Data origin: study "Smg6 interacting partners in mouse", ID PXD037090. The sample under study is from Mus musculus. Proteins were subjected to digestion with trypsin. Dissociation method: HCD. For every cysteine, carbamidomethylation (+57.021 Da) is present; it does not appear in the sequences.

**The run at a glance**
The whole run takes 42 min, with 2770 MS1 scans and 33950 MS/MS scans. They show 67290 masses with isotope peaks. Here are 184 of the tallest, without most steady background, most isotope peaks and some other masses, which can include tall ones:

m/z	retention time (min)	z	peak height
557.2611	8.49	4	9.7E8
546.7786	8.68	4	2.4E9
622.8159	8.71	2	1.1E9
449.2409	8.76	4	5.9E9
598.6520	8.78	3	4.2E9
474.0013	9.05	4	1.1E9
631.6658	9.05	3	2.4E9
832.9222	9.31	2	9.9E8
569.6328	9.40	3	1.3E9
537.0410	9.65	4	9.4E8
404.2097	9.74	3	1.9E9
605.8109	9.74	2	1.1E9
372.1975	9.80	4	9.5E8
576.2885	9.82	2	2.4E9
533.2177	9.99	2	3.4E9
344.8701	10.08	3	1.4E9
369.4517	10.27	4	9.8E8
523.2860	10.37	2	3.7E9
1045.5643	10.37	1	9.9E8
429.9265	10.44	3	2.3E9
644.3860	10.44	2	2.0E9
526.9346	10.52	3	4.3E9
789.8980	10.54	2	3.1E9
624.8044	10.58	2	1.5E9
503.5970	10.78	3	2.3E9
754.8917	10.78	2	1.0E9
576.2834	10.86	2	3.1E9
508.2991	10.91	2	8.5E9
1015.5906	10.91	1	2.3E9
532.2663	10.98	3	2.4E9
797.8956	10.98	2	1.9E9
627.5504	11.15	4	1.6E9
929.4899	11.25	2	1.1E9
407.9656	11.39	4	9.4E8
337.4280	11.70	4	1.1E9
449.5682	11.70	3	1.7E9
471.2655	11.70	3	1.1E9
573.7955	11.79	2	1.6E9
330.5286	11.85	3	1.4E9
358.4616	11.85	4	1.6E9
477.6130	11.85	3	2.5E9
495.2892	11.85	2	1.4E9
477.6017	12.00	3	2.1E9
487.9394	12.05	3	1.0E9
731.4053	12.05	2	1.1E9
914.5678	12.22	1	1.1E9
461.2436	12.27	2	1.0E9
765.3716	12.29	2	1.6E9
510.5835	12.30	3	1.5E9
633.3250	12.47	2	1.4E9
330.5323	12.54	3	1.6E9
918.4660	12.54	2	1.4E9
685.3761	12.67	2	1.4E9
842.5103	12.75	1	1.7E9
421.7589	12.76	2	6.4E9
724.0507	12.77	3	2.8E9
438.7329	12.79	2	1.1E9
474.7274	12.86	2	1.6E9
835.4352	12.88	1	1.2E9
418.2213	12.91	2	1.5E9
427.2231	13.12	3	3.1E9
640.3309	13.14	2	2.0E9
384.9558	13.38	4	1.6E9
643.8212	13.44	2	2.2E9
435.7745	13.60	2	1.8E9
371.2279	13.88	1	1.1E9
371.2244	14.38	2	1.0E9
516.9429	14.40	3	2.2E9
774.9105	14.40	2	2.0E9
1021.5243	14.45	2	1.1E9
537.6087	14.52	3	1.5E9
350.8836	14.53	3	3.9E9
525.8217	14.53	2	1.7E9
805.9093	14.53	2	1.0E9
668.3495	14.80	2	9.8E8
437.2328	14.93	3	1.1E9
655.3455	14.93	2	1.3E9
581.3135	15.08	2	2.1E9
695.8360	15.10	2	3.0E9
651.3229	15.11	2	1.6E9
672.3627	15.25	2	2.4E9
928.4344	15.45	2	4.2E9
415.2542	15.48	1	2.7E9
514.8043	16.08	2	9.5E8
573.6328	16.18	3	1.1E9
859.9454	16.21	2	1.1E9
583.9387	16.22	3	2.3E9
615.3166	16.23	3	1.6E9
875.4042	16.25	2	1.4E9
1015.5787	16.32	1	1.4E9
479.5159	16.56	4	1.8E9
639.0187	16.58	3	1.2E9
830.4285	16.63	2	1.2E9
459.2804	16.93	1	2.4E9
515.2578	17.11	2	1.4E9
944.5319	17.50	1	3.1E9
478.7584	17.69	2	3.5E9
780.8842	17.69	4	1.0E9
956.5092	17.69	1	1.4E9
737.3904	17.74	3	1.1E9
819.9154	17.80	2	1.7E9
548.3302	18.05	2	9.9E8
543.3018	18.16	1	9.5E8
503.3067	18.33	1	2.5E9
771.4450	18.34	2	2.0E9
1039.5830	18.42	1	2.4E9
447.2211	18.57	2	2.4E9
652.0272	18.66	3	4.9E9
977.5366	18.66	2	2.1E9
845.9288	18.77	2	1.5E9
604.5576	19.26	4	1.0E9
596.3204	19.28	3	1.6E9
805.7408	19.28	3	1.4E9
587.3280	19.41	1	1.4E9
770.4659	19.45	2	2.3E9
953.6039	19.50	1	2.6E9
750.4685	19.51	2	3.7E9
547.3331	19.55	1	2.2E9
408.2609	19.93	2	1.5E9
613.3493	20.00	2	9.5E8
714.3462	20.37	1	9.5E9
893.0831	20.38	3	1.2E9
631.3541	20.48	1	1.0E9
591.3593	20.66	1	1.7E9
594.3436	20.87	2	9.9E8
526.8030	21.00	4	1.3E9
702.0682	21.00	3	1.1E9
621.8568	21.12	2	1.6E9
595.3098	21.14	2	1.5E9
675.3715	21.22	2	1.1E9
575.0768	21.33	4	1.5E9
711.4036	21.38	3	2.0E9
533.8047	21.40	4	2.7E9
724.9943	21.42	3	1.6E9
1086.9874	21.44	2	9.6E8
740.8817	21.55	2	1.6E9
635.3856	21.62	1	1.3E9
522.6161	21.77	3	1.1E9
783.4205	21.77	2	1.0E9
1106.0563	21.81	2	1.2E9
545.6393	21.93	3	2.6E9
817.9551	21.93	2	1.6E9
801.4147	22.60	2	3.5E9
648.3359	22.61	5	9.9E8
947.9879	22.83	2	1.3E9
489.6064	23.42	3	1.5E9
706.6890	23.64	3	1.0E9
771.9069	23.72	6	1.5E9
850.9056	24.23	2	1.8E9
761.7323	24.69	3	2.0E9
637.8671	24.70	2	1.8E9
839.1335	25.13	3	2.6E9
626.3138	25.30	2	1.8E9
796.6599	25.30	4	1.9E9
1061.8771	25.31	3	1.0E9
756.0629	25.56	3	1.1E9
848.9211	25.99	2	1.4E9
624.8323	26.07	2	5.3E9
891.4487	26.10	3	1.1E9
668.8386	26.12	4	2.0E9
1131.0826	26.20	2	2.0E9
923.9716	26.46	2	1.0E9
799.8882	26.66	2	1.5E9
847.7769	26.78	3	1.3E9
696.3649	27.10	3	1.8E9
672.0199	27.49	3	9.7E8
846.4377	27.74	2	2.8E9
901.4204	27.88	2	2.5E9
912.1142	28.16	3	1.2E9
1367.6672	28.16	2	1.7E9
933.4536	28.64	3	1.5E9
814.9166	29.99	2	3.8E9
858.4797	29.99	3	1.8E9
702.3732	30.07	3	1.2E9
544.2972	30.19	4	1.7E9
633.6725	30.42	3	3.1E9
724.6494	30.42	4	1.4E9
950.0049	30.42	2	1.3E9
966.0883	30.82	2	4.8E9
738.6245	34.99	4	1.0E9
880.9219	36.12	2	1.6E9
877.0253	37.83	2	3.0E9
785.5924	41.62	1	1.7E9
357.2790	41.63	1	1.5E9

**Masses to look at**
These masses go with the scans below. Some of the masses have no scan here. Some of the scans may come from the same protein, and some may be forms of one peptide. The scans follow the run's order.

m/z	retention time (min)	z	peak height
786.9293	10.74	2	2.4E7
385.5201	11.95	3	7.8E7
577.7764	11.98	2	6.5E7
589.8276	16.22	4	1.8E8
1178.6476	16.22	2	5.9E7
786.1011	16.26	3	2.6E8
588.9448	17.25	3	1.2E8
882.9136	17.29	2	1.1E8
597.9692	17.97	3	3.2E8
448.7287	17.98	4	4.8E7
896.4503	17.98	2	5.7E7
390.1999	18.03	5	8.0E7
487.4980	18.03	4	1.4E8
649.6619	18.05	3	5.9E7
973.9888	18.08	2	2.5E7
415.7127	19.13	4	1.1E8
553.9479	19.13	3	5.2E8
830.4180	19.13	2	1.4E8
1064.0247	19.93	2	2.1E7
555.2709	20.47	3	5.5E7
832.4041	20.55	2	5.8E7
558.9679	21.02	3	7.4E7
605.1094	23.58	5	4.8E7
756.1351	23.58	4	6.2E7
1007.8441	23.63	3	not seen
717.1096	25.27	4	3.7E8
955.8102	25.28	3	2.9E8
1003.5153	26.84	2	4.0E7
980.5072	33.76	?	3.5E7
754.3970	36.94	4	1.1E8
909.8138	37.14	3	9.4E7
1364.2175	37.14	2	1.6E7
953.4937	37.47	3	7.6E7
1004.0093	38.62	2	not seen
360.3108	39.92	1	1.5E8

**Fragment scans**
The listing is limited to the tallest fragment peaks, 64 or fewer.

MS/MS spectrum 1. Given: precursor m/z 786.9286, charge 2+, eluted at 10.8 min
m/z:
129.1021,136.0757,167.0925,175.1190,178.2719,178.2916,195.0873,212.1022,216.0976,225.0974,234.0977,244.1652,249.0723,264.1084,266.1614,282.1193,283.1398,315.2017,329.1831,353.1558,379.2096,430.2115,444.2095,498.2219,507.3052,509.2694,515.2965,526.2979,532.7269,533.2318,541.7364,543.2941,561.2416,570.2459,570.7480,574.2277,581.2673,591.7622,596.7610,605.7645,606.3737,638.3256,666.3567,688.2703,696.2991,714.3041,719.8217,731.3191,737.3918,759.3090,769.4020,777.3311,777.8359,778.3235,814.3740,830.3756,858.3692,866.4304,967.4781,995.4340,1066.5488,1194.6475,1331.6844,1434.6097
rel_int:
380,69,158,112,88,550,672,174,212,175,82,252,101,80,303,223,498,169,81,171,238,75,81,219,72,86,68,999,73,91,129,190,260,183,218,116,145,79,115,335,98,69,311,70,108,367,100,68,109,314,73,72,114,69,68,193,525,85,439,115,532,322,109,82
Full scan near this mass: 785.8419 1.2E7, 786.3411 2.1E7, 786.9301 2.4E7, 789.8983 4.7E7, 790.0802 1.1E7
Best candidate: LQHKVTEVFSQTR
Conf.: 0.99
Also possible: none found
Assignments:
1066.5488 y9
967.4781 y8
1194.6475 y10
666.3567 y11^2
379.2096 b3
175.1190 y1
1331.6844 y11
737.3918 y6
606.3737 b5
866.4304 y7
507.3052 b4
638.3256 y5
Further peaks fit a co-eluting peptide: HGSYENAVHSGALDD (2+), giving b2 195.0873, y2 249.0723, b3 282.1193, b5 574.2277, b6 688.2703, y7 714.3041, b7 759.3090, b8 858.3692, b9 995.4340, y14 1434.6097

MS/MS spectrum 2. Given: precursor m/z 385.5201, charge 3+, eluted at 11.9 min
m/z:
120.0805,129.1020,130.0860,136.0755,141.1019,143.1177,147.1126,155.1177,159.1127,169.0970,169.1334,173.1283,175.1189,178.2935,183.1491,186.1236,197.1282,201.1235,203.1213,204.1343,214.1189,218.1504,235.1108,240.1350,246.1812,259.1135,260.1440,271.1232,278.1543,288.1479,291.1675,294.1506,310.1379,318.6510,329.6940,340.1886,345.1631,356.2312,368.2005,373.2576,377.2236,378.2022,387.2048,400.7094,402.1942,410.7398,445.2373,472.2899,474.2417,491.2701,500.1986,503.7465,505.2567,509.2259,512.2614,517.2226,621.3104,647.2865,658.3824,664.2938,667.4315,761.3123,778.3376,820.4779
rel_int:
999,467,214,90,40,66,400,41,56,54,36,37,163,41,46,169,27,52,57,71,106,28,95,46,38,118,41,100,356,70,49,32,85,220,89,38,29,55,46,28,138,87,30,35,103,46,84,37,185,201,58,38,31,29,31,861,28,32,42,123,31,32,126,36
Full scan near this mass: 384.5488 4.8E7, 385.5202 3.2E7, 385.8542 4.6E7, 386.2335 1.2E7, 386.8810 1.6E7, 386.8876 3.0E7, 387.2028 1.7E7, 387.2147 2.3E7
Best candidate: MRNDFNVMK
Conf.: 0.99
Also possible: none found
Assignments:
120.0805 imm. F
517.2226 b4
129.1020 y1-H2O
147.1126 y1
278.1543 y2
130.0860 y1-NH3
491.2701 y4
474.2417 y4-NH3
186.1236 internal NV-CO
377.2236 y3
778.3376 b6
664.2938 b5
259.1135 b4^2
214.1189 internal NV
402.1942 b3
271.1232 b2-NH3
288.1479 b2
500.1986 b4-NH3
260.1440 y2-H2O
503.7465 y8-NH3^2
761.3123 b6-NH3
512.2614 y8^2
345.1631 internal NVM
621.3104 y5-NH3

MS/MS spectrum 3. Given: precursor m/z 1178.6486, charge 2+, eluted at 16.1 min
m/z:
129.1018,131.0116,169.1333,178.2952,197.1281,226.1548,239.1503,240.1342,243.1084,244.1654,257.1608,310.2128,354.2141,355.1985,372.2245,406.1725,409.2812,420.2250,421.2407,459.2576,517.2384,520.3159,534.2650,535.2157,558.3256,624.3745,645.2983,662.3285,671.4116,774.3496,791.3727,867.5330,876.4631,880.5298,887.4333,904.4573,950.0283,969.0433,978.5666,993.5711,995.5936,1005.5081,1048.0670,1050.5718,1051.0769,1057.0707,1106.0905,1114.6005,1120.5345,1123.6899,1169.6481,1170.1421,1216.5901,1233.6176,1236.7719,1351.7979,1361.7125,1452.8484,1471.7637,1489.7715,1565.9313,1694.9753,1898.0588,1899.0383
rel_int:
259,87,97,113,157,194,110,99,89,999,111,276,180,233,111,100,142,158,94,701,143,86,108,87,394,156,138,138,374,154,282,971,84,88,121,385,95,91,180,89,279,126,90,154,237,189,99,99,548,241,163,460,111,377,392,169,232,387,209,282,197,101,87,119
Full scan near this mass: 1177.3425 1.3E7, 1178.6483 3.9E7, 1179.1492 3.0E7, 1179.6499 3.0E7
Best candidate: KQYNQEITDLKQPVLVSQPK
Conf.: 0.99
Also possible: none found
Assignments:
244.1654 y2
867.5330 y8
459.2576 y4
1120.5345 b9
1170.1421 parent-NH3^2
558.3256 y5
1236.7719 y11
1452.8484 y13
904.4573 b7
1233.6176 b10
671.4116 y6
791.3727 b6
1489.7715 b12
995.5936 y9
310.2128 internal PVL
129.1018 y1-H2O
1123.6899 y10
1051.0769 y18^2+i
355.1985 y3-NH3
1361.7125 b11
1471.7637 b12-H2O
1565.9313 y14
226.1548 y2-H2O
1057.0707 b18^2
354.2141 y3-H2O
978.5666 y9-NH3
1351.7979 y12
1169.6481 parent-H2O^2
420.2250 b3
197.1281 internal PV
624.3745 internal PVLVSQ
774.3496 b6-NH3
1050.5718 y18^2
517.2384 b4-NH3
409.2812 internal PVLV
645.2983 b5-NH3
662.3285 b5
1005.5081 b8
887.4333 b7-NH3
257.1608 b2
372.2245 y3
1216.5901 b10-NH3
239.1503 b2-H2O
534.2650 b4
1694.9753 y15
406.1725 internal QYN
1114.6005 y19^2
240.1342 b2-NH3
1106.0905 y19-NH3^2
169.1333 internal PV-CO
969.0433 y17^2
1048.0670 b18-H2O^2
243.1084 internal NQ
535.2157 internal YNQE
1898.0588 b16
876.4631 a7

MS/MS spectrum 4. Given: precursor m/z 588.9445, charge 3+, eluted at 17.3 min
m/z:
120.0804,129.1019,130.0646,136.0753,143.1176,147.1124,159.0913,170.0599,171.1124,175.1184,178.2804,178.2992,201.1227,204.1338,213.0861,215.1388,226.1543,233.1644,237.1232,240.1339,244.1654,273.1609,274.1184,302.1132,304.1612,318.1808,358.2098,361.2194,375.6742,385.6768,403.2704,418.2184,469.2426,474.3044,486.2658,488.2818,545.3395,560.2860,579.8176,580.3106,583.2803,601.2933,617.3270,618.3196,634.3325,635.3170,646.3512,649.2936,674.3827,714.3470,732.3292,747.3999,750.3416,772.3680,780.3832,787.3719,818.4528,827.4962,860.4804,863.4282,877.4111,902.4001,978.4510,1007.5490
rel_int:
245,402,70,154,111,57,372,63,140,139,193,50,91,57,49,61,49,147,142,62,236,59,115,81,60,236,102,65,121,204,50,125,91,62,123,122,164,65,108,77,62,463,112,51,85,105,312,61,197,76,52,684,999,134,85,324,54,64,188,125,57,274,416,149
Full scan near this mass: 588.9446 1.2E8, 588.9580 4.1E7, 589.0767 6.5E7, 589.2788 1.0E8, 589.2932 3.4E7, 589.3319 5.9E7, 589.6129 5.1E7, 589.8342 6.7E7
Best candidate: TYRVDDIDWDQNPK
Conf.: 0.99
Also possible: none found
Assignments:
750.3416 b6
601.2933 y5
978.4510 b8
129.1019 y1-H2O
159.0913 imm. W
787.3719 y6
902.4001 y7
244.1654 y2
385.6768 y6-NH3^2
136.0753 imm. Y
237.1232 a2
863.4282 b7
486.2658 y4
375.6742 b6^2
274.1184 internal DW-CO
635.3170 b5
358.2098 y3
469.2426 y4-NH3
302.1132 internal DW
147.1124 y1
732.3292 b6-H2O
226.1543 y2-H2O

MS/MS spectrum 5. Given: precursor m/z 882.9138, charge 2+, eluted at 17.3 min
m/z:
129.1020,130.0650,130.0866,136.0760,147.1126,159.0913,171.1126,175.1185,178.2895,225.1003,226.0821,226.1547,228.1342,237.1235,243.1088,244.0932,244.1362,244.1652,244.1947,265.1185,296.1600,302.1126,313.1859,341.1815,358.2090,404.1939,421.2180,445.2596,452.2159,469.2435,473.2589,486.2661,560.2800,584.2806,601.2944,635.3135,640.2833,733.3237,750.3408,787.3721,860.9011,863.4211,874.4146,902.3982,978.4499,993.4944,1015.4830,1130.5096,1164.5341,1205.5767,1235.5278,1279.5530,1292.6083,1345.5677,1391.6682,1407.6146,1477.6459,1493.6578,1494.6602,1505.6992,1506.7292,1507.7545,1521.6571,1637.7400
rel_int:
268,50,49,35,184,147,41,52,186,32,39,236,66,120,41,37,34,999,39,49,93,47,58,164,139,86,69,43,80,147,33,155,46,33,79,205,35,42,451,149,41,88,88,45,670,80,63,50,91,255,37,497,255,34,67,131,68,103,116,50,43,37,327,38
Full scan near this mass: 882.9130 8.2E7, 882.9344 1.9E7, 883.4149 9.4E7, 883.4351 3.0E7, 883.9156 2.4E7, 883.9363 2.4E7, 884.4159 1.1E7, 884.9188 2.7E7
Same neutral mass as scan 4, in a different charge state and at about the same time. Shared peaks include that scan's b8, y1, y2, y3, y4, y5, y6 and y7.
Best candidate: TYRVDDIDWDQNPK
Conf.: 0.99
Also possible: none found
Assignments:
244.1652 y2
978.4499 b8
1279.5530 b10
750.3408 b6
1521.6571 b12
129.1020 y1-H2O
226.1547 y2-H2O
635.3135 b5
147.1126 y1
341.1815 y3-NH3
486.2661 y4
787.3721 y6
159.0913 imm. W
469.2435 y4-NH3
358.2090 y3
1407.6146 b11
237.1235 a2
1494.6602 a12+i
1493.6578 a12
1164.5341 b9
863.4211 b7
404.1939 b3-NH3
601.2944 y5
421.2180 b3
1015.4830 y8
1130.5096 y9
265.1185 b2
130.0866 y1-NH3
302.1126 internal DW
902.3982 y7
243.1088 internal QN
244.0932 internal DQ
640.2833 b10^2
136.0760 imm. Y

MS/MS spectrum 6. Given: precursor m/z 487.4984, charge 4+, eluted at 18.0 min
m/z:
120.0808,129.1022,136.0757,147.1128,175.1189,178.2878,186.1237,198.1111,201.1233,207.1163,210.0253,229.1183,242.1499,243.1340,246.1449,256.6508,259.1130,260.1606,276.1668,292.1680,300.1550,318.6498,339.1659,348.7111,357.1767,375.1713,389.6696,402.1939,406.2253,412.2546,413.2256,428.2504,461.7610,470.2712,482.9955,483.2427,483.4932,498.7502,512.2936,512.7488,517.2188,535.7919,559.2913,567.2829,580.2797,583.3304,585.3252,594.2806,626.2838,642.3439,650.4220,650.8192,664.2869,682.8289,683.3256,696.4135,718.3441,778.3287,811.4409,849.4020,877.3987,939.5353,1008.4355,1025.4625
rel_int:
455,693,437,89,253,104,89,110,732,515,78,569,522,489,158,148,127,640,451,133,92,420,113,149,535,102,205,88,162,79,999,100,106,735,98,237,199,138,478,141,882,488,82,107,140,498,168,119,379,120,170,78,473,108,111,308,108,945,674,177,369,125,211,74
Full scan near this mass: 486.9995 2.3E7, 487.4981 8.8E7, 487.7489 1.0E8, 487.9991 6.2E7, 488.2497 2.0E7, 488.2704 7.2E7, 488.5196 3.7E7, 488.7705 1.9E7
Against scan 2, the neutral mass is about 792.43 Da heavier. Recurring here: scan 2's b3, b4, b4^2, b5 and b6. Moved by the same mass: scan 2's y1 to 939.5353 (y8 here).
Best candidate: MRNDFNVMKDLAVHTR
Conf.: 0.99
Also possible: none found
Assignments:
413.2256 y3
778.3287 b6
517.2188 b4
470.2712 y8^2
201.1233 internal DL-CO
811.4409 y7
229.1183 internal DL
207.1163 y3^2
583.3304 y5
535.7919 y9^2
512.2936 y4
664.2869 b5
120.0808 imm. F
276.1668 y2
626.2838 b10^2
877.3987 b7
696.4135 y6
175.1189 y1
483.2427 parent-NH3^4
1008.4355 b8
389.6696 b6^2
483.4932 parent-NH3^4+i
849.4020 a7
585.3252 y10^2
406.2253 y7^2
348.7111 y6^2
256.6508 y4^2
292.1680 y5^2
259.1130 b4^2
939.5353 y8
642.3439 y11^2
683.3256 b11^2+i
198.1111 y3-H2O^2
718.3441 b12^2
682.8289 b11^2
461.7610 y8-NH3^2
375.1713 internal MKD
428.2504 internal KDLA
482.9955 parent-H2O^4
300.1550 internal DLA
402.1939 b3

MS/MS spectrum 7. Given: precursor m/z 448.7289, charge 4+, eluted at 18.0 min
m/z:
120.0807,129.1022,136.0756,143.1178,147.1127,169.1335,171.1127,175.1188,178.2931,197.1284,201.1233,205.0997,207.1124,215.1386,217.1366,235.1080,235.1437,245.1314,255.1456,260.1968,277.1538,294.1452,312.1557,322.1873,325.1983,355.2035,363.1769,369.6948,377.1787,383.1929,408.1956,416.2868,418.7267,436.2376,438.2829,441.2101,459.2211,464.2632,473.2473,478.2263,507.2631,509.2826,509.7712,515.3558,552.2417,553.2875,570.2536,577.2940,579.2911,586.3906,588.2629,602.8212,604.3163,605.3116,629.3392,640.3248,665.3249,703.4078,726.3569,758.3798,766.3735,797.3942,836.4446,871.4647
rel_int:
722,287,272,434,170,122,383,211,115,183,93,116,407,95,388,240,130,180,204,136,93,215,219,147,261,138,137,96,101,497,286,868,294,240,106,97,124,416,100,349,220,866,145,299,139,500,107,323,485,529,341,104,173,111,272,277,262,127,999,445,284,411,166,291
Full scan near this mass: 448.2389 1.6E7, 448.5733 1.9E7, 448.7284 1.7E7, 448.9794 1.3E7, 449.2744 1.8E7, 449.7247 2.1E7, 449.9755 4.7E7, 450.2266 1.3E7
Best candidate: KADGSEVSFLEYYRK
Conf.: 0.99
Also possible: none found
Assignments:
120.0807 imm. F
553.2875 y8^2
758.3798 y5
588.2629 b6
871.4647 y6
129.1022 y1-H2O
136.0756 imm. Y
629.3392 y4
436.2376 y6^2
147.1127 y1
509.7712 y7^2
459.2211 b5
570.2536 b6-H2O
602.8212 y9^2
441.2101 b5-H2O
Further peaks fit a co-eluting peptide: VAFDFAAR (2+), giving b2 171.1127, y1 175.1188, y4 464.2632, y5 579.2911, y6 726.3569, y7 797.3942

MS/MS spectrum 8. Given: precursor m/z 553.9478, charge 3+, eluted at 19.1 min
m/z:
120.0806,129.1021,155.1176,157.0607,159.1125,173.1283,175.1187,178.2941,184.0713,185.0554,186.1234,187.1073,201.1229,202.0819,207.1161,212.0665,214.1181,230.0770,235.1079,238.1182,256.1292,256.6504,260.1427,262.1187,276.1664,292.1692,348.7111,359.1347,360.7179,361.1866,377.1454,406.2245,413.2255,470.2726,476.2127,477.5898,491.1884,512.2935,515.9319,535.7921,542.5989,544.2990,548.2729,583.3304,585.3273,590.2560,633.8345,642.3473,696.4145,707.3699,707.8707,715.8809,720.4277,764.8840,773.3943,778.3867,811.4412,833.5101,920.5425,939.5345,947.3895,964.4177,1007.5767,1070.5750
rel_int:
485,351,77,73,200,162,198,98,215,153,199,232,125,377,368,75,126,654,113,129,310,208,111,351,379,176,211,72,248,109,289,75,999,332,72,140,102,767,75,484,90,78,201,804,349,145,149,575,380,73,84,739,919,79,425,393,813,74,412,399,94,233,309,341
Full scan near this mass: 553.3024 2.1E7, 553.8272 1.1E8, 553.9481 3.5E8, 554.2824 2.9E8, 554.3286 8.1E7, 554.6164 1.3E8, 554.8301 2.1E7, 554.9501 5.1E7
Against scan 6, this peptide measures about 287.14 Da lighter. The peaks in common include that scan's y6^2, y7, y7^2, y8, y8^2, y9^2, y10^2 and y11^2. Moved by the same mass: that scan's b4 to 230.0770 (b2 here), b5 to 377.1454 (b3 here), b6 to 491.1884 (b4 here), b7 to 590.2560 (b5 here).
Best candidate: NDFNVMKDLAVHTR
Conf.: 0.99
Also possible: none found
Assignments:
413.2255 y3
811.4412 y7
583.3304 y5
512.2935 y4
715.8809 y12^2
230.0770 b2
642.3473 y11^2
120.0806 imm. F
535.7921 y9^2
773.3943 y13^2
939.5345 y8
696.4145 y6
276.1664 y2
202.0819 a2
207.1161 y3^2
262.1187 internal FN
585.3273 y10^2
1070.5750 y9
470.2726 y8^2
377.1454 b3
964.4177 b8
348.7111 y6^2
256.6504 y4^2
548.2729 parent-NH3^3
186.1234 internal NV-CO
175.1187 y1
292.1692 y5^2
633.8345 y11-NH3^2
590.2560 b5
477.5898 y12^3
214.1181 internal NV
260.1427 internal MK
361.1866 internal FNV
491.1884 b4
947.3895 b8-NH3
707.8707 y12-NH3^2+i
764.8840 y13-NH3^2
515.9319 y13^3
406.2245 y7^2
212.0665 b2-H2O
707.3699 y12-NH3^2
359.1347 b3-H2O
476.2127 internal DFNV
Further peaks fit a co-eluting peptide: VSSLPTVYLK (2+), giving b2 187.1073, y6 720.4277, y7 833.5101, y8 920.5425, y9 1007.5767

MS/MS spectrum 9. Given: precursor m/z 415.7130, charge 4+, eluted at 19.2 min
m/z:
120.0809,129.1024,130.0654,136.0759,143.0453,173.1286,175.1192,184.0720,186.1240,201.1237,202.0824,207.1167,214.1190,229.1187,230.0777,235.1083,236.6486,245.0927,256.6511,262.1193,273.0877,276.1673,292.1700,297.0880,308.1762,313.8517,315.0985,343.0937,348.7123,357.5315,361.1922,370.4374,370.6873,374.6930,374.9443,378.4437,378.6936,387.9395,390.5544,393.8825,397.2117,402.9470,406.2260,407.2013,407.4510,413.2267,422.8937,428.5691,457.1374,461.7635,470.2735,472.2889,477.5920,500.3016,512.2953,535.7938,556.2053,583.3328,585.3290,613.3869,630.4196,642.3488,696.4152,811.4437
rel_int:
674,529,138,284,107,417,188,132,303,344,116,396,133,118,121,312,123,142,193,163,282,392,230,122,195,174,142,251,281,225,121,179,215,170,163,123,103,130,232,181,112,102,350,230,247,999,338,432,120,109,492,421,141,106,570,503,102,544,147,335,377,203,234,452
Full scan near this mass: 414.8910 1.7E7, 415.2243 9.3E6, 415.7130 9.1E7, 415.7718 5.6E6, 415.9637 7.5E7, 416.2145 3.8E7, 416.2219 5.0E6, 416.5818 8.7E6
Same neutral mass as scan 8, at another charge and at about the same time. Recurring here: that scan's y6^2, y7, y7^2, y8^2, y9^2, y10^2, y11^2 and y12^3.
Best candidate: NDFNVMKDLAVHTR
Conf.: 0.99
Also possible: none found
Assignments:
413.2267 y3
120.0809 imm. F
512.2953 y4
583.3328 y5
535.7938 y9^2
470.2735 y8^2
811.4437 y7
428.5691 y11^3
207.1167 y3^2
276.1673 y2
406.2260 y7^2
201.1237 internal DL-CO
186.1240 internal NV-CO
348.7123 y6^2
696.4152 y6
390.5544 y10^3
292.1700 y5^2
357.5315 y9^3
642.3488 y11^2
256.6511 y4^2
175.1192 y1
313.8517 y8^3
262.1193 internal FN
585.3290 y10^2
477.5920 y12^3
214.1190 internal NV
230.0777 b2
229.1187 internal DL
202.0824 a2
461.7635 y8-NH3^2

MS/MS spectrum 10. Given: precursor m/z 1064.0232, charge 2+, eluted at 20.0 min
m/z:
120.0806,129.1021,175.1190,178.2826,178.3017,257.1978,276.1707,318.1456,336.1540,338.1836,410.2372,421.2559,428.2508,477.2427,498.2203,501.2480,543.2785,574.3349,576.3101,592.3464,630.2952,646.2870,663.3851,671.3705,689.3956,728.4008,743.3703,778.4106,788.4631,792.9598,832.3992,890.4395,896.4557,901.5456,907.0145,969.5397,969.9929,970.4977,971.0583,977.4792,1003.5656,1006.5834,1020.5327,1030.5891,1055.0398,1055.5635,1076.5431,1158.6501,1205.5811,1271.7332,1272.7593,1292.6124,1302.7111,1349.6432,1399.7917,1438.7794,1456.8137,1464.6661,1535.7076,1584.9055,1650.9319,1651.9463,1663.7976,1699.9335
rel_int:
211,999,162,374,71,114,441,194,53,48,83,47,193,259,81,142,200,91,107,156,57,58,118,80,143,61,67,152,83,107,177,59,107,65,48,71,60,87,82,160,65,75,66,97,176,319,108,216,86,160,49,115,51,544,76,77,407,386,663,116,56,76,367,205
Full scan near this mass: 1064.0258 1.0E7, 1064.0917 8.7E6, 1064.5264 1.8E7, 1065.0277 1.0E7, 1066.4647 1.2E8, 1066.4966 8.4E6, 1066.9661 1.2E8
Best candidate: STFKKADGSEVSFLEYYR
Conf.: 0.99
Also possible: none found
Assignments:
1535.7076 y13
1349.6432 y11
276.1707 internal FK
1464.6661 y12
1663.7976 y14
120.0806 imm. F
318.1456 b3-H2O
832.3992 y14^2
175.1190 y1
977.4792 y7
592.3464 b5
778.4106 b7
501.2480 y3
663.3851 b6
1292.6124 y10
257.1978 internal KK
1076.5431 y8
896.4557 y15^2
574.3349 b5-H2O
970.4977 y16^2+i
1205.5811 y9
743.3703 y5
969.9929 y16^2
890.4395 y6
630.2952 y4
336.1540 b3
338.1836 y2
Further peaks fit a co-eluting peptide: DAKLDKGQIQEIVLVGGSTR (2+), giving b4 428.2508, y5 477.2427, b5 543.2785, y6 576.3101, b6 671.3705, y7 689.3956, y8 788.4631, y9 901.5456, b9 969.5397, y10 1030.5891, y11 1158.6501, y12 1271.7332, y13 1399.7917, y14 1456.8137, y15 1584.9055, y16 1699.9335

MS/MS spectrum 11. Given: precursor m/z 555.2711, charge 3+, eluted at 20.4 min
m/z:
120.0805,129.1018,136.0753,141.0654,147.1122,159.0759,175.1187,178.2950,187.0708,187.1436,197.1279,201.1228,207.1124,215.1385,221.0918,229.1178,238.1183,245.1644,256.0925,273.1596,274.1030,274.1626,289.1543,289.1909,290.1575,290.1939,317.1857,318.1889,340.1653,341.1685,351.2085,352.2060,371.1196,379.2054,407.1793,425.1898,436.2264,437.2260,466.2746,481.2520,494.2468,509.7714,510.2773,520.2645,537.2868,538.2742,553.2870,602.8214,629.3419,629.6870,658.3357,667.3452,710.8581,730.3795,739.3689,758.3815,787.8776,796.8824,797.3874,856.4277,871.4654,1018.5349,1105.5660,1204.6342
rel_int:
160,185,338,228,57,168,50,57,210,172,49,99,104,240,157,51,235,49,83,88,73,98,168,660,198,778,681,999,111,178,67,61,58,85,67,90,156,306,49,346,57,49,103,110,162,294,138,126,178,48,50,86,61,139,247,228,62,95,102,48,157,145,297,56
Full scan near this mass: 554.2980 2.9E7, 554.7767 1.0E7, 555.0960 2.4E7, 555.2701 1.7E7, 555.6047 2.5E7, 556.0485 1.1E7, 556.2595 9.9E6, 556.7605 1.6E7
Relative to scan 7, the neutral mass is about 128.10 Da lighter. Recurring here: scan 7's y1, y4, y5, y6, y7^2, y8^2 and y9^2.
Best candidate: ADGSEVSFLEYYRK
Conf.: 0.99
Also possible: none found
Assignments:
136.0753 imm. Y
1105.5660 y8
739.3689 y12^2
758.3815 y5
187.0708 b2
129.1018 y1-H2O
629.3419 y4
159.0759 a2
120.0805 imm. F
871.4654 y6
1018.5349 y7
553.2870 y8^2
602.8214 y9^2
797.3874 y13^2+i
796.8824 y13^2
667.3452 y10^2
256.0925 internal GSE-H2O
274.1030 internal GSE
787.8776 y13-H2O^2
710.8581 y11^2
147.1122 y1
1204.6342 y9
658.3357 y10-H2O^2
466.2746 y3
509.7714 y7^2

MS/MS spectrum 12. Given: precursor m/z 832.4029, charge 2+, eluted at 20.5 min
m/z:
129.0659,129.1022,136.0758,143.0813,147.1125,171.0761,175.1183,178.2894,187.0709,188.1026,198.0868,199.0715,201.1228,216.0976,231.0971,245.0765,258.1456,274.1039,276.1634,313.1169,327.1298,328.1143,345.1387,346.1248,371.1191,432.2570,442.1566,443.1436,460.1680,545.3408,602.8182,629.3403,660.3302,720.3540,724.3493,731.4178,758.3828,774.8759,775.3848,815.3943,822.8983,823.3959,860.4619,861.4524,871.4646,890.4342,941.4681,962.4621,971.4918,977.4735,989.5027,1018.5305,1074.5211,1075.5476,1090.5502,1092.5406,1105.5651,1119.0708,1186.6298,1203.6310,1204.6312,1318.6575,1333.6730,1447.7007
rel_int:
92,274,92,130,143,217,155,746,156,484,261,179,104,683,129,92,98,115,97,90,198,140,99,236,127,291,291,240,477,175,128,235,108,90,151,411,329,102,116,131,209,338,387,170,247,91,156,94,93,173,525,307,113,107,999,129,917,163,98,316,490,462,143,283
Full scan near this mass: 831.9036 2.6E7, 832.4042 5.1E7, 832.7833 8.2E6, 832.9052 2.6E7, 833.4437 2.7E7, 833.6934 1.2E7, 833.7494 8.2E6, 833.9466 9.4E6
Same neutral mass as scan 11, in a different charge state and at about the same time. Shared peaks include that scan's y1, y4, y5, y6, y7, y8, y9 and y9^2.
Best candidate: ADGSEVSFLEYYRK
Conf.: 0.99
Also possible: none found
Assignments:
1105.5651 y8
216.0976 a3
1204.6312 y9
460.1680 b5
823.3959 parent-H2O^2
758.3828 y5
1018.5305 y7
442.1566 b5-H2O
129.1022 y1-H2O
871.4646 y6
629.3403 y4
187.0709 b2
1333.6730 y10
147.1125 y1
602.8182 y9^2
274.1039 internal GSE
1186.6298 y9-H2O
136.0758 imm. Y
313.1169 b4-H2O
Further peaks fit a co-eluting peptide: NTEDLTEEWLREK (2+), giving b3 345.1387, y3 432.2570, y4 545.3408, y5 731.4178, y6 860.4619, y7 989.5027, y8 1090.5502, y9 1203.6310, y10 1318.6575, y11 1447.7007

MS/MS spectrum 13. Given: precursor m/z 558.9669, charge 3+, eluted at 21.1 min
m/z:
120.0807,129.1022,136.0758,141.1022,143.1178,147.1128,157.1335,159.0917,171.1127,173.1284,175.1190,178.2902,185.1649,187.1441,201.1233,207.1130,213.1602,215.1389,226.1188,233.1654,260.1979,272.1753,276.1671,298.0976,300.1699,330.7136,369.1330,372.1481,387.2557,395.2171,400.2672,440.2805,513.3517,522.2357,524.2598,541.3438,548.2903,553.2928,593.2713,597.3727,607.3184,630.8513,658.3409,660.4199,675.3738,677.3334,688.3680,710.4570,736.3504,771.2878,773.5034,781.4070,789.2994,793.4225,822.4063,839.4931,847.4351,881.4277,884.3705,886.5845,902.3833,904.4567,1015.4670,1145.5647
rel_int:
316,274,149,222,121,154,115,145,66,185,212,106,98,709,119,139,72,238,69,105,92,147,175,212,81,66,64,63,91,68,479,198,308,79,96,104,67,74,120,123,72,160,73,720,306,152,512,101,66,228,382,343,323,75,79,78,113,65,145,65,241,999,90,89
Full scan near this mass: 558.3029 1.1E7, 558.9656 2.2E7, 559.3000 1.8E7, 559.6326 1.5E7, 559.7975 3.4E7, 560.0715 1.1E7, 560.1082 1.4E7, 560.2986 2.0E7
Best candidate: CHAFDGTILFLPKR
Conf.: 0.99
Also possible: none found
Assignments:
660.4199 y5
400.2672 y3
773.5034 y6
789.2994 b7
120.0807 imm. F
513.3517 y4
902.3833 b8
771.2878 b7-H2O
175.1190 y1
298.0976 b2
884.3705 b8-H2O
387.2557 y6^2
1015.4670 b9
553.2928 parent-NH3^3
330.7136 y5^2
886.5845 y7
369.1330 b3
Further peaks fit a co-eluting peptide: TLGGLEMELR (2+), giving b2 215.1389, y4 548.2903, y5 677.3334, y7 847.4351, y8 904.4567

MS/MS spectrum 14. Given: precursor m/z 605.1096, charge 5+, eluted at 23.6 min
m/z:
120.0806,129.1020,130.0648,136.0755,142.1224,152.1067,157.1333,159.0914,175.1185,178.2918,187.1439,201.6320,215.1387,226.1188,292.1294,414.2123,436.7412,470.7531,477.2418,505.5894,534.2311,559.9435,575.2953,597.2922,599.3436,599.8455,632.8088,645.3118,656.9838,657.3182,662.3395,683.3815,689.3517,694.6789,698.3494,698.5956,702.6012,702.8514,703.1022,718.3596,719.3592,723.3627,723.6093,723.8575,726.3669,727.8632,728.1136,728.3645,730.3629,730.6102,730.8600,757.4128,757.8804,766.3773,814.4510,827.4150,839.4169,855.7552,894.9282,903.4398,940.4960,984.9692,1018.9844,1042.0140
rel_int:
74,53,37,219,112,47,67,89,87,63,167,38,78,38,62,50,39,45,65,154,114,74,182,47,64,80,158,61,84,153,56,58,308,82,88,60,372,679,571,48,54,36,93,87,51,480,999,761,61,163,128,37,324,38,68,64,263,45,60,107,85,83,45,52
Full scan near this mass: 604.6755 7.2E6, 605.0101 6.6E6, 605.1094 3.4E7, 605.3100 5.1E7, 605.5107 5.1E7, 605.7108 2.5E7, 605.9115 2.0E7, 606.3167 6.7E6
Best candidate: LTSRPQWALYQYHIDYNPLMEARR
Conf.: 0.99
Also possible: none found
Assignments:
757.8804 y12^2
689.3517 y11^2
839.4169 y13^2
136.0755 imm. Y
575.2953 y9^2
187.1439 a2
632.8088 y10^2
505.5894 y12^3
657.3182 y15^3+i
903.4398 y14^2
159.0914 imm. W
175.1185 y1
940.4960 b8
656.9838 y15^3
984.9692 y15^2
694.6789 y16^3
215.1387 b2
559.9435 y13^3
645.3118 y5-NH3
894.9282 y14-NH3^2
683.3815 b6
662.3395 y5
414.2123 internal YHI
718.3596 y17^3
470.7531 b8^2
436.7412 y7^2
201.6320 y3^2
757.4128 y6-H2O

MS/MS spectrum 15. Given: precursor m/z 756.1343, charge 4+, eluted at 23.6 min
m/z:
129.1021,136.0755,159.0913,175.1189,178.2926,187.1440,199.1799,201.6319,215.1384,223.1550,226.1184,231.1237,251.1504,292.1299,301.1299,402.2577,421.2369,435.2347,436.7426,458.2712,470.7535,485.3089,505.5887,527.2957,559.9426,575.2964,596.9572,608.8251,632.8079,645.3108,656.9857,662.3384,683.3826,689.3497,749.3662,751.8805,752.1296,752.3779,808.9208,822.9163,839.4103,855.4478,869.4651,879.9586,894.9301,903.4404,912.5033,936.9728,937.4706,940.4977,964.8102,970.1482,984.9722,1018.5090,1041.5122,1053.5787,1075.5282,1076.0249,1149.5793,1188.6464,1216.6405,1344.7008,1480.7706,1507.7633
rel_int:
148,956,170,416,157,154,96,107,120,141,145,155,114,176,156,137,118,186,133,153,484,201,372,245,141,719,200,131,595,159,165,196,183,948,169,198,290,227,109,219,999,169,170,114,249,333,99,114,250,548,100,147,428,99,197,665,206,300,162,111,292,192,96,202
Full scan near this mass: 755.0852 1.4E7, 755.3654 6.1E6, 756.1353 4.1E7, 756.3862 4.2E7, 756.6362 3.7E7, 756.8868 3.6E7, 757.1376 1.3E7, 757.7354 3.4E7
Same neutral mass as scan 14, in a different charge state and at about the same time. Shared peaks include that scan's y10^2, y11^2, y12^3, y13^2, y13^3, y14^2, y15^2 and y15^3.
Best candidate: LTSRPQWALYQYHIDYNPLMEARR
Conf.: 0.99
Also possible: none found
Assignments:
839.4103 y13^2
136.0755 imm. Y
689.3497 y11^2
575.2964 y9^2
1053.5787 b9
632.8079 y10^2
940.4977 b8
470.7535 b8^2
984.9722 y15^2
175.1189 y1
505.5887 y12^3
903.4404 y14^2
1076.0249 b17^2+i
1216.6405 b10
752.1296 parent-NH3^4+i
937.4706 b15^2+i
894.9301 y14-NH3^2
527.2957 b9^2
752.3779 parent-NH3^4+2i
822.9163 b13^2
1075.5282 b17^2
1507.7633 b12
751.8805 parent-NH3^4
1041.5122 y16^2
662.3384 y5
1344.7008 b11
435.2347 b7^2
683.3826 b6
292.1299 internal YQ
159.0913 imm. W
869.4651 b7
855.4478 y7-NH3
749.3662 y12-NH3^2
656.9857 y15^3
1149.5793 y9
645.3108 y5-NH3
301.1299 internal YH
187.1440 a2
458.2712 b4
970.1482 y23^3
226.1184 internal PQ
223.1550 internal HI-CO
559.9426 y13^3
402.2577 y3
436.7426 y7^2
608.8251 b10^2
215.1384 b2
251.1504 internal HI
936.9728 b15^2
1188.6464 a10
201.6319 y3^2
912.5033 a8
1018.5090 b16^2

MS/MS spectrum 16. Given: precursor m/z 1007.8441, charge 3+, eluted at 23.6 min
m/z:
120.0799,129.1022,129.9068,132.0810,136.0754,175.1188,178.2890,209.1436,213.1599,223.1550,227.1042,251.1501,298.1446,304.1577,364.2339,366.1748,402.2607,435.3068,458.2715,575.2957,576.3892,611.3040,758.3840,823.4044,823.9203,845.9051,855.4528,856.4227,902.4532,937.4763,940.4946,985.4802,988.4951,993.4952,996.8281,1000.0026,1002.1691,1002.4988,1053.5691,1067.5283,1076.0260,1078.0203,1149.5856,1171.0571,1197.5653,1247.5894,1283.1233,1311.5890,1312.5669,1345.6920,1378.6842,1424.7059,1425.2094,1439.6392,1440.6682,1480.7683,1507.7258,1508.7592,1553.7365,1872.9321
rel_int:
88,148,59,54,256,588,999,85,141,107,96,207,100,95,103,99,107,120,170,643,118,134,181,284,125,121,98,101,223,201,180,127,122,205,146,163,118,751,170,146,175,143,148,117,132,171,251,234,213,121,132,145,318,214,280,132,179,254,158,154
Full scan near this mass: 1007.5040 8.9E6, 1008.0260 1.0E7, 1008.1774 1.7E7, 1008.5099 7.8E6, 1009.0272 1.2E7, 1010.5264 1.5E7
The same neutral mass as scan 14, at another charge and at about the same time. Recurring here: scan 14's b8, y1 and y9^2.
Best candidate: LTSRPQWALYQYHIDYNPLMEARR
Conf.: 0.90
Also possible: none found
Assignments:
575.2957 y9^2
175.1188 y1
136.0754 imm. Y
758.3840 y6-NH3
940.4946 b8
1247.5894 y10-NH3
458.2715 b4
1053.5691 b9
1872.9321 b15
1149.5856 y9
1002.1691 parent-NH3^3
402.2607 y3
366.1748 internal HID
855.4528 y7-NH3

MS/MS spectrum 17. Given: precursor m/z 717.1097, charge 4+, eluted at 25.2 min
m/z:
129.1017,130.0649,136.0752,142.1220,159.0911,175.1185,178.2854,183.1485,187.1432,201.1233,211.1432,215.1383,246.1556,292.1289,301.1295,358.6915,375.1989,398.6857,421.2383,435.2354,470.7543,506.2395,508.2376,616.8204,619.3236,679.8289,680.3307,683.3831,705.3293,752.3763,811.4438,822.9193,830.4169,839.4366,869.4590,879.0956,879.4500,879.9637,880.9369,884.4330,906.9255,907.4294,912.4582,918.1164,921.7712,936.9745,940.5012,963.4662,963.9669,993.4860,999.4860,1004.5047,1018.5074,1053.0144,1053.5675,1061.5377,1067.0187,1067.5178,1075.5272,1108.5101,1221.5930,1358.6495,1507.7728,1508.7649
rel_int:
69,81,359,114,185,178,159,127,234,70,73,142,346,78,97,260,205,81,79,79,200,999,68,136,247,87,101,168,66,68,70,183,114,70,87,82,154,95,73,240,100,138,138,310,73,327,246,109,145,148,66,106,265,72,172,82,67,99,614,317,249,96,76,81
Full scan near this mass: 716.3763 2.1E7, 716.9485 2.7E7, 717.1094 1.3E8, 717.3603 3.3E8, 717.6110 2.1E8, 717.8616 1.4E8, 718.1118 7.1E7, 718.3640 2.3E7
Against scan 15, this peptide measures about 156.10 Da lighter. Shared peaks include scan 15's b8, b8^2, b12, b13^2, b15^2, b16^2, b17^2 and y1. Moved by the same mass, divided by the ion's charge: that scan's y3 to 246.1556 (y2 here), y5 to 506.2395 (y4 here), y7^2 to 358.6915 (y6^2 here), y9 to 993.4860 (y8 here), y15^2 to 906.9255 (y14^2 here).
Best candidate: LTSRPQWALYQYHIDYNPLMEAR
Conf.: 0.99
Also possible: none found
Assignments:
506.2395 y4
1075.5272 b17^2
136.0752 imm. Y
246.1556 y2
936.9745 b15^2
1108.5101 y9
918.1164 y22^3
1018.5074 b16^2
358.6915 y6^2
1221.5930 y10
619.3236 y5
940.5012 b8
884.4330 y21^3
187.1432 a2
375.1989 y3
470.7543 b8^2
159.0911 imm. W
822.9193 b13^2
175.1185 y1
683.3831 b6
993.4860 y8
963.9669 y15^2+i
215.1383 b2
907.4294 y14^2+i
183.1485 internal PL-CO
830.4169 y7
963.4662 y15^2
680.3307 y11^2+i
906.9255 y14^2
1067.5178 b17-NH3^2+i
301.1295 internal YH
1358.6495 y11
869.4590 b7
679.8289 y11^2
1508.7649 b12+i
435.2354 b7^2
292.1289 internal YQ
1507.7728 b12
211.1432 internal PL
1067.0187 b17-NH3^2

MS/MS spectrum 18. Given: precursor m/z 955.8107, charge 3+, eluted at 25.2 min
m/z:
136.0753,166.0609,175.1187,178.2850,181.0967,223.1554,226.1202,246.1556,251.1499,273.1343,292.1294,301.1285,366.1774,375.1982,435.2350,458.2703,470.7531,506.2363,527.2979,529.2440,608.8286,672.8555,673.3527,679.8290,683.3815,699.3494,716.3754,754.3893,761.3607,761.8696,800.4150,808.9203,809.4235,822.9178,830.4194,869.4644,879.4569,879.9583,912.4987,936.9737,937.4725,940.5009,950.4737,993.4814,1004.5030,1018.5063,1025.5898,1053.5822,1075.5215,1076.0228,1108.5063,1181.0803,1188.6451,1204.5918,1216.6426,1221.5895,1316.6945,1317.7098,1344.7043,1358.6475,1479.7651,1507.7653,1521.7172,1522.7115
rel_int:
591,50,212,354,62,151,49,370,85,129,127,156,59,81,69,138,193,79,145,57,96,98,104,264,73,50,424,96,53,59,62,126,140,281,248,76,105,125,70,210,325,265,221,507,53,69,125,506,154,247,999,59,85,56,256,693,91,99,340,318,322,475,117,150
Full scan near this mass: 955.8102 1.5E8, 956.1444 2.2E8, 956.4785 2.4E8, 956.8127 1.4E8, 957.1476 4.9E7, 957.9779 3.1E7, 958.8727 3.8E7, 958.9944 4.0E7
The same neutral mass as scan 17, in a different charge state and at about the same time. Shared peaks include that scan's y3, y4, y7, y8, y9, y10, y11 and y11^2.
Best candidate: LTSRPQWALYQYHIDYNPLMEAR
Conf.: 0.99
Also possible: none found
Assignments:
1108.5063 y9
1221.5895 y10
136.0753 imm. Y
993.4814 y8
1053.5822 b9
1507.7653 b12
716.3754 y6
246.1556 y2
1344.7043 b11
937.4725 b15^2+i
1479.7651 a12
1358.6475 y11
822.9178 b13^2
940.5009 b8
679.8290 y11^2
1216.6426 b10
830.4194 y7
1076.0228 b17^2+i
175.1187 y1
936.9737 b15^2
470.7531 b8^2
301.1285 internal YH
1075.5215 b17^2
223.1554 internal HI-CO
1522.7115 y12+i
527.2979 b9^2
458.2703 b4
273.1343 internal YH-CO
292.1294 internal YQ
1025.5898 a9
879.9583 b14^2+i
1521.7172 y12
879.4569 b14^2
673.3527 b11^2+i
672.8555 b11^2
754.3893 b12^2
608.8286 b10^2
251.1499 internal HI
1188.6451 a10
375.1982 y3
506.2363 y4
869.4644 b7
683.3815 b6
912.4987 a8
1018.5063 b16^2
435.2350 b7^2
366.1774 internal HID
529.2440 internal YHID
761.3607 y12^2
699.3494 y6-NH3
226.1202 internal PQ

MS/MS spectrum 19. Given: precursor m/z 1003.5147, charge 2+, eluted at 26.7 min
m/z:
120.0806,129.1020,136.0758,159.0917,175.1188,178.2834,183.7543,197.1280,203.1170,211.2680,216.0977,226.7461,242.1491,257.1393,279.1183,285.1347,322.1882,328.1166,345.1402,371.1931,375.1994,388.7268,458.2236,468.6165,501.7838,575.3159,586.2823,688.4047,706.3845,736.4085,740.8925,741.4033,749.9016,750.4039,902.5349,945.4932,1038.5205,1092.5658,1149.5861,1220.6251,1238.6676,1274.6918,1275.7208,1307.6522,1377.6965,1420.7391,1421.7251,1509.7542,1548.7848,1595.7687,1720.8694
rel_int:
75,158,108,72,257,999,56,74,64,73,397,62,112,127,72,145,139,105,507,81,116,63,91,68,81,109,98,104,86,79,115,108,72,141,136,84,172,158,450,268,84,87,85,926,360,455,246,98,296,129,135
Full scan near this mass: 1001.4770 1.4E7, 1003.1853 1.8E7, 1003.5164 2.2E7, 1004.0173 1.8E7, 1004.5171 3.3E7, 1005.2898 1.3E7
Best candidate: SQELQISAGFQELSLAER
Conf.: 0.99
Also possible: none found
Assignments:
1307.6522 y12
345.1402 b3
1420.7391 y13
1149.5861 y10
216.0977 b2
1220.6251 y11
175.1188 y1
1092.5658 y9
375.1994 y3
242.1491 internal LQ
575.3159 y5
328.1166 b3-NH3
688.4047 y6
586.2823 b5
458.2236 b4
945.4932 y8
371.1931 internal QEL
120.0806 imm. F

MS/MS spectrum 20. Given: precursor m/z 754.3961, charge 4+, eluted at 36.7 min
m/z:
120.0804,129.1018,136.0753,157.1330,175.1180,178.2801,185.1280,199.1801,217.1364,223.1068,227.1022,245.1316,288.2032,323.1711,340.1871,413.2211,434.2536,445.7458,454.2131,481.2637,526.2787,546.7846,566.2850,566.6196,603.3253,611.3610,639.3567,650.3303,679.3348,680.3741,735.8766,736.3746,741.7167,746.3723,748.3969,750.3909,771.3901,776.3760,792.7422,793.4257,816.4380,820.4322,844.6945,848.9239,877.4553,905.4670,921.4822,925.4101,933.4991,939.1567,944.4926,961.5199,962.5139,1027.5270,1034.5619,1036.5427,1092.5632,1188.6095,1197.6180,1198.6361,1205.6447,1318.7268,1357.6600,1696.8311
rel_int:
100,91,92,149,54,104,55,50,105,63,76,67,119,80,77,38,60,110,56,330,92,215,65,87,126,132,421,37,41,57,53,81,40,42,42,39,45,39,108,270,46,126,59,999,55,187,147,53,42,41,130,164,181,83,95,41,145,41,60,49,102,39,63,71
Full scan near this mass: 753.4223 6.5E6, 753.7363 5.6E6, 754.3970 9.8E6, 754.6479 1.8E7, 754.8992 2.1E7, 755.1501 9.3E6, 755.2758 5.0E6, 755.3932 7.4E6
Best candidate: RGPGGTLPGPAMLIPELCYLTGLTDKMR
Conf.: 0.99
Also possible: none found
Assignments:
848.9239 y14^2
639.3567 b7
481.2637 b11^2
793.4257 b9
546.7846 b12^2
905.4670 y15^2
961.5199 b11
921.4822 y8
1092.5632 b12
611.3610 a7
944.4926 b11-NH3
820.4322 y7
603.3253 b13^2
445.7458 b10^2
792.7422 y21^3
217.1364 internal ML-CO
1205.6447 b13
1034.5619 y9
136.0753 imm. Y
526.2787 b6
566.6196 y14^3+i
1027.5270 y17^2
736.3746 y12^2+i
323.1711 internal PGPA
340.1871 internal IPE
227.1022 internal PE
1696.8311 y14
245.1316 internal ML
566.2850 y14^3
1357.6600 y11
1197.6180 y10
434.2536 y3
454.2131 internal PGPAM
175.1180 y1
735.8766 y12^2
679.3348 y11^2
1188.6095 y21^2
1318.7268 b14
413.2211 internal PAML
650.3303 y5

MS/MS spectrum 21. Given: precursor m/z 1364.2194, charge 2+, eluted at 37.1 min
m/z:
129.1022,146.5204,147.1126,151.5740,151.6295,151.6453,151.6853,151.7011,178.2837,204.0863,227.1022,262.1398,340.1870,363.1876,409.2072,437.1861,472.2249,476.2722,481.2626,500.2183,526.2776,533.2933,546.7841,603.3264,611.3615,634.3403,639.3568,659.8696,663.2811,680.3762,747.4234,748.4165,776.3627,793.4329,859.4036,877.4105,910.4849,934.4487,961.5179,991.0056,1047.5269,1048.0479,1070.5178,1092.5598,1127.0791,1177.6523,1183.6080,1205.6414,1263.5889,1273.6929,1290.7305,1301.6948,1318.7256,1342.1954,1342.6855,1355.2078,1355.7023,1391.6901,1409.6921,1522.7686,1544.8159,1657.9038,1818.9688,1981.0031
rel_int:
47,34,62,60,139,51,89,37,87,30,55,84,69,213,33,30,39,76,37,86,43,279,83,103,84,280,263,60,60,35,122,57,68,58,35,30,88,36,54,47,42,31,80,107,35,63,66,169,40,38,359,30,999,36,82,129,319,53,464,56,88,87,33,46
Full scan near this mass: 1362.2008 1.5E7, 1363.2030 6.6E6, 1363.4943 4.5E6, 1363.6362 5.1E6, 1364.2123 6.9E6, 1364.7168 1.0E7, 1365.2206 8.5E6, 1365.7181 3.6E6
Against scan 20, the neutral mass is about 287.13 Da lighter. The peaks in common include scan 20's b6, b7, b9, b11, b12, b13, b13^2 and b14. Shifted by that mass: scan 20's y7 to 533.2933 (y5 here), y8 to 634.3403 (y6 here), y9 to 747.4234 (y7 here), y10 to 910.4849 (y8 here), y11 to 1070.5178 (y9 here).
Best candidate: RGPGGTLPGPAMLIPELCYLTGLTDK
Conf.: 0.99
Also possible: none found
Assignments:
1318.7256 b14
1409.6921 y12
1290.7305 a14
1355.7023 parent-NH3^2
634.3403 y6
533.2933 y5
639.3568 b7
363.1876 y3
1205.6414 b13
1355.2078 parent-H2O^2
747.4234 y7
1092.5598 b12
603.3264 b13^2
910.4849 y8
1544.8159 b16
1657.9038 b17
500.2183 internal PELC
611.3615 a7
262.1398 y2
1070.5178 y9
476.2722 y4
340.1870 internal IPE
776.3627 internal PELCYL
1183.6080 y10
1177.6523 a13
147.1126 y1
659.8696 b14^2
663.2811 internal PELCY
793.4329 b9
1522.7686 y13
227.1022 internal PE
961.5179 b11
1391.6901 y12-H2O
991.0056 b19^2
129.1022 y1-H2O
1981.0031 b19
526.2776 b6
1301.6948 b14-NH3
437.1861 internal LCY

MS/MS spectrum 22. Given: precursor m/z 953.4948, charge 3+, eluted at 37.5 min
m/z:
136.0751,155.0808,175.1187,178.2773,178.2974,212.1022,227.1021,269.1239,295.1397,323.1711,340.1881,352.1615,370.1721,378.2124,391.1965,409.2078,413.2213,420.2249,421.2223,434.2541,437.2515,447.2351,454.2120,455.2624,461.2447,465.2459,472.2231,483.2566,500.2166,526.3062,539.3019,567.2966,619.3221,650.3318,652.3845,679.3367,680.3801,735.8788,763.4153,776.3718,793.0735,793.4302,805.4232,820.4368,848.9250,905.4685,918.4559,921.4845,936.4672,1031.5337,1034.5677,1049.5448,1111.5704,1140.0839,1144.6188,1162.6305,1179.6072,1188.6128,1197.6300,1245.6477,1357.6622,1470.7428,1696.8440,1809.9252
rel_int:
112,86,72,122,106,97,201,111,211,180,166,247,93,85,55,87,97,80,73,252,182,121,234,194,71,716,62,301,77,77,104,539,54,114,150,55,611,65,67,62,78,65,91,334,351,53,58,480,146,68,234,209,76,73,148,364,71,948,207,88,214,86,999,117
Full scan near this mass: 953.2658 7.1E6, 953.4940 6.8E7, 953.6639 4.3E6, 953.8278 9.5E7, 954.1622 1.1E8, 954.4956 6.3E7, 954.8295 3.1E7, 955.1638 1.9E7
Relative to scan 20, the neutral mass is about 156.09 Da lighter. Shared peaks include scan 20's y10, y11, y11^2, y12^2, y14, y14^2, y15^2 and y21^2. Shifted by that mass: that scan's b7 to 483.2566 (b6 here), b11 to 805.4232 (b10 here), b12 to 936.4672 (b11 here), b13 to 1049.5448 (b12 here), b14 to 1162.6305 (b13 here).
Best candidate: GPGGTLPGPAMLIPELCYLTGLTDKMR
Conf.: 0.98
Also possible: none found
Assignments:
1696.8440 y14
1188.6128 y21^2
465.2459 b6-H2O
567.2966 internal PGPAML
921.4845 y8
1162.6305 b13
848.9250 y14^2
820.4368 y7
483.2566 b6
434.2541 y3
352.1615 b5-H2O
454.2120 internal PGPAM
1034.5677 y9
1357.6622 y11
1049.5448 b12
1197.6300 y10
227.1021 internal PE
455.2624 a6
323.1711 internal PGPA
340.1881 internal IPE
1144.6188 b13-H2O
936.4672 b11
1809.9252 y15
650.3318 y5
136.0751 imm. Y
269.1239 b4
212.1022 b3
413.2213 internal PAML
370.1721 b5
805.4232 b10
1470.7428 y12
155.0808 b2
500.2166 internal PELC
526.3062 internal PAMLI
1111.5704 y19^2
1140.0839 y20^2
175.1187 y1
461.2447 y8^2
1031.5337 b12-H2O
763.4153 y6
735.8788 y12^2
918.4559 b11-H2O
679.3367 y11^2
619.3221 b8-H2O
905.4685 y15^2

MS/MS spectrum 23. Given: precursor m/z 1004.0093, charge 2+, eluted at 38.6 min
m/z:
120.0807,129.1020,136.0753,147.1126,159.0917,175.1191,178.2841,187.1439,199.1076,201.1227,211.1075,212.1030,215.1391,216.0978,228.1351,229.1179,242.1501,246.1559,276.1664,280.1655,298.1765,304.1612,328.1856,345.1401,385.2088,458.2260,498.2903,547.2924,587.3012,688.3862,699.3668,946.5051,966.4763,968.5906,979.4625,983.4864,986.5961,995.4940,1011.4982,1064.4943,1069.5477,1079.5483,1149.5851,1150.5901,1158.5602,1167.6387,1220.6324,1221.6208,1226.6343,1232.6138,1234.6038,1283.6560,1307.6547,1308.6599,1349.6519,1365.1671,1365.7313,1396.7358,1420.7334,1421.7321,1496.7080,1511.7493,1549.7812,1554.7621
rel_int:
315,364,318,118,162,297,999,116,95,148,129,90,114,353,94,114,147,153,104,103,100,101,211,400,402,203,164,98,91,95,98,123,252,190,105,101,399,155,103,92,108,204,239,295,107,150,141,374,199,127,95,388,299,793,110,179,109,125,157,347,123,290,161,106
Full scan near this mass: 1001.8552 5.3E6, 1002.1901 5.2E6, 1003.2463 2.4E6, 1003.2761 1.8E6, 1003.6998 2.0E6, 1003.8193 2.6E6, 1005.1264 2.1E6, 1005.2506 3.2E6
Compared with scan 19, this peptide measures about 0.99 Da heavier. Recurring here: scan 19's b2, b3, b4 and y1. Shifted by that mass: scan 19's y10 to 1150.5901, y11 to 1221.6208, y12 to 1308.6599, y13 to 1421.7321.
Best candidate: SQELQISAGFQ[Deamidated]ELSLAER
Conf.: 0.80
Also possible: anything else, probability 0.20
Assignments:
1308.6599 y12
345.1401 b3
1221.6208 y11
216.0978 b2
1421.7321 y13
120.0807 imm. F
175.1191 y1
1150.5901 y10
458.2260 b4
1549.7812 y14
995.4940 parent-NH3^2
304.1612 y2
699.3668 b6
688.3862 y6

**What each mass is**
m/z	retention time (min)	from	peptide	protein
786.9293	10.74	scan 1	LQHKVTEVFSQTR	Piwil1
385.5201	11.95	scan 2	MRNDFNVMK	Piwil1
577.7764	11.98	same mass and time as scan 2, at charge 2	MRNDFNVMK	Piwil1
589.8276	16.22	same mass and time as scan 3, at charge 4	KQYNQEITDLKQPVLVSQPK	Piwil1
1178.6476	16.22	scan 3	KQYNQEITDLKQPVLVSQPK	Piwil1
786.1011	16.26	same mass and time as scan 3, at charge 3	KQYNQEITDLKQPVLVSQPK	Piwil1
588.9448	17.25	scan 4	TYRVDDIDWDQNPK	Piwil1
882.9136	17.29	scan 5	TYRVDDIDWDQNPK	Piwil1
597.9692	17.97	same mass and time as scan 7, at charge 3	KADGSEVSFLEYYRK	Piwil1
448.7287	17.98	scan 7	KADGSEVSFLEYYRK	Piwil1
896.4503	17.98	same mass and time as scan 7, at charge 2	KADGSEVSFLEYYRK	Piwil1
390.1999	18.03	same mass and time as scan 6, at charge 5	MRNDFNVMKDLAVHTR	Piwil1
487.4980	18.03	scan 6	MRNDFNVMKDLAVHTR	Piwil1
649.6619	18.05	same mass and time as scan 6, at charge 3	MRNDFNVMKDLAVHTR	Piwil1
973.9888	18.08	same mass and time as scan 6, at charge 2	MRNDFNVMKDLAVHTR	Piwil1
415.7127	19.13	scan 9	NDFNVMKDLAVHTR	Piwil1
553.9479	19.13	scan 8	NDFNVMKDLAVHTR	Piwil1
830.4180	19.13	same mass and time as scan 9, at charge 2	NDFNVMKDLAVHTR	Piwil1
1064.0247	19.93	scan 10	STFKKADGSEVSFLEYYR	Piwil1
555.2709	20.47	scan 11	ADGSEVSFLEYYRK	Piwil1
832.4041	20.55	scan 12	ADGSEVSFLEYYRK	Piwil1
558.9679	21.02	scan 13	CHAFDGTILFLPKR	Piwil1
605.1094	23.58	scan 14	LTSRPQWALYQYHIDYNPLMEARR	Piwil1
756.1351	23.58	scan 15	LTSRPQWALYQYHIDYNPLMEARR	Piwil1
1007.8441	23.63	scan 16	LTSRPQWALYQYHIDYNPLMEARR	Piwil1
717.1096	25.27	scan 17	LTSRPQWALYQYHIDYNPLMEAR	Piwil1
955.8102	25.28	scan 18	LTSRPQWALYQYHIDYNPLMEAR	Piwil1
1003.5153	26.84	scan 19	SQELQISAGFQELSLAER	Piwil1
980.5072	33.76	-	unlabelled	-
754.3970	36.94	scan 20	RGPGGTLPGPAMLIPELCYLTGLTDKMR	Piwil1
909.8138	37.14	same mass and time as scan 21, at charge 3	RGPGGTLPGPAMLIPELCYLTGLTDK	Piwil1
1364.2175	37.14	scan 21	RGPGGTLPGPAMLIPELCYLTGLTDK	Piwil1
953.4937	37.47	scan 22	GPGGTLPGPAMLIPELCYLTGLTDKMR	Piwil1
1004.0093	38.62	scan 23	SQELQISAGFQ[Deamidated]ELSLAER (uncertain)	Piwil1, if the peptide is right
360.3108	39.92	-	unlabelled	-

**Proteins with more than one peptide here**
- Scans 1, 2, 3, 4, 5, 6, 7, 8, 9, 10, 11, 12, 13, 14, 15, 16, 17, 18, 19, 20, 21 and 22: 16 peptides of Piwi-like protein 1 (Piwil1, Q9JMB7). These scans cover residues 63-80, 122-145, 161-187, 317-368 and 371-412 of its 862 residues. Scan 23 may belong here too.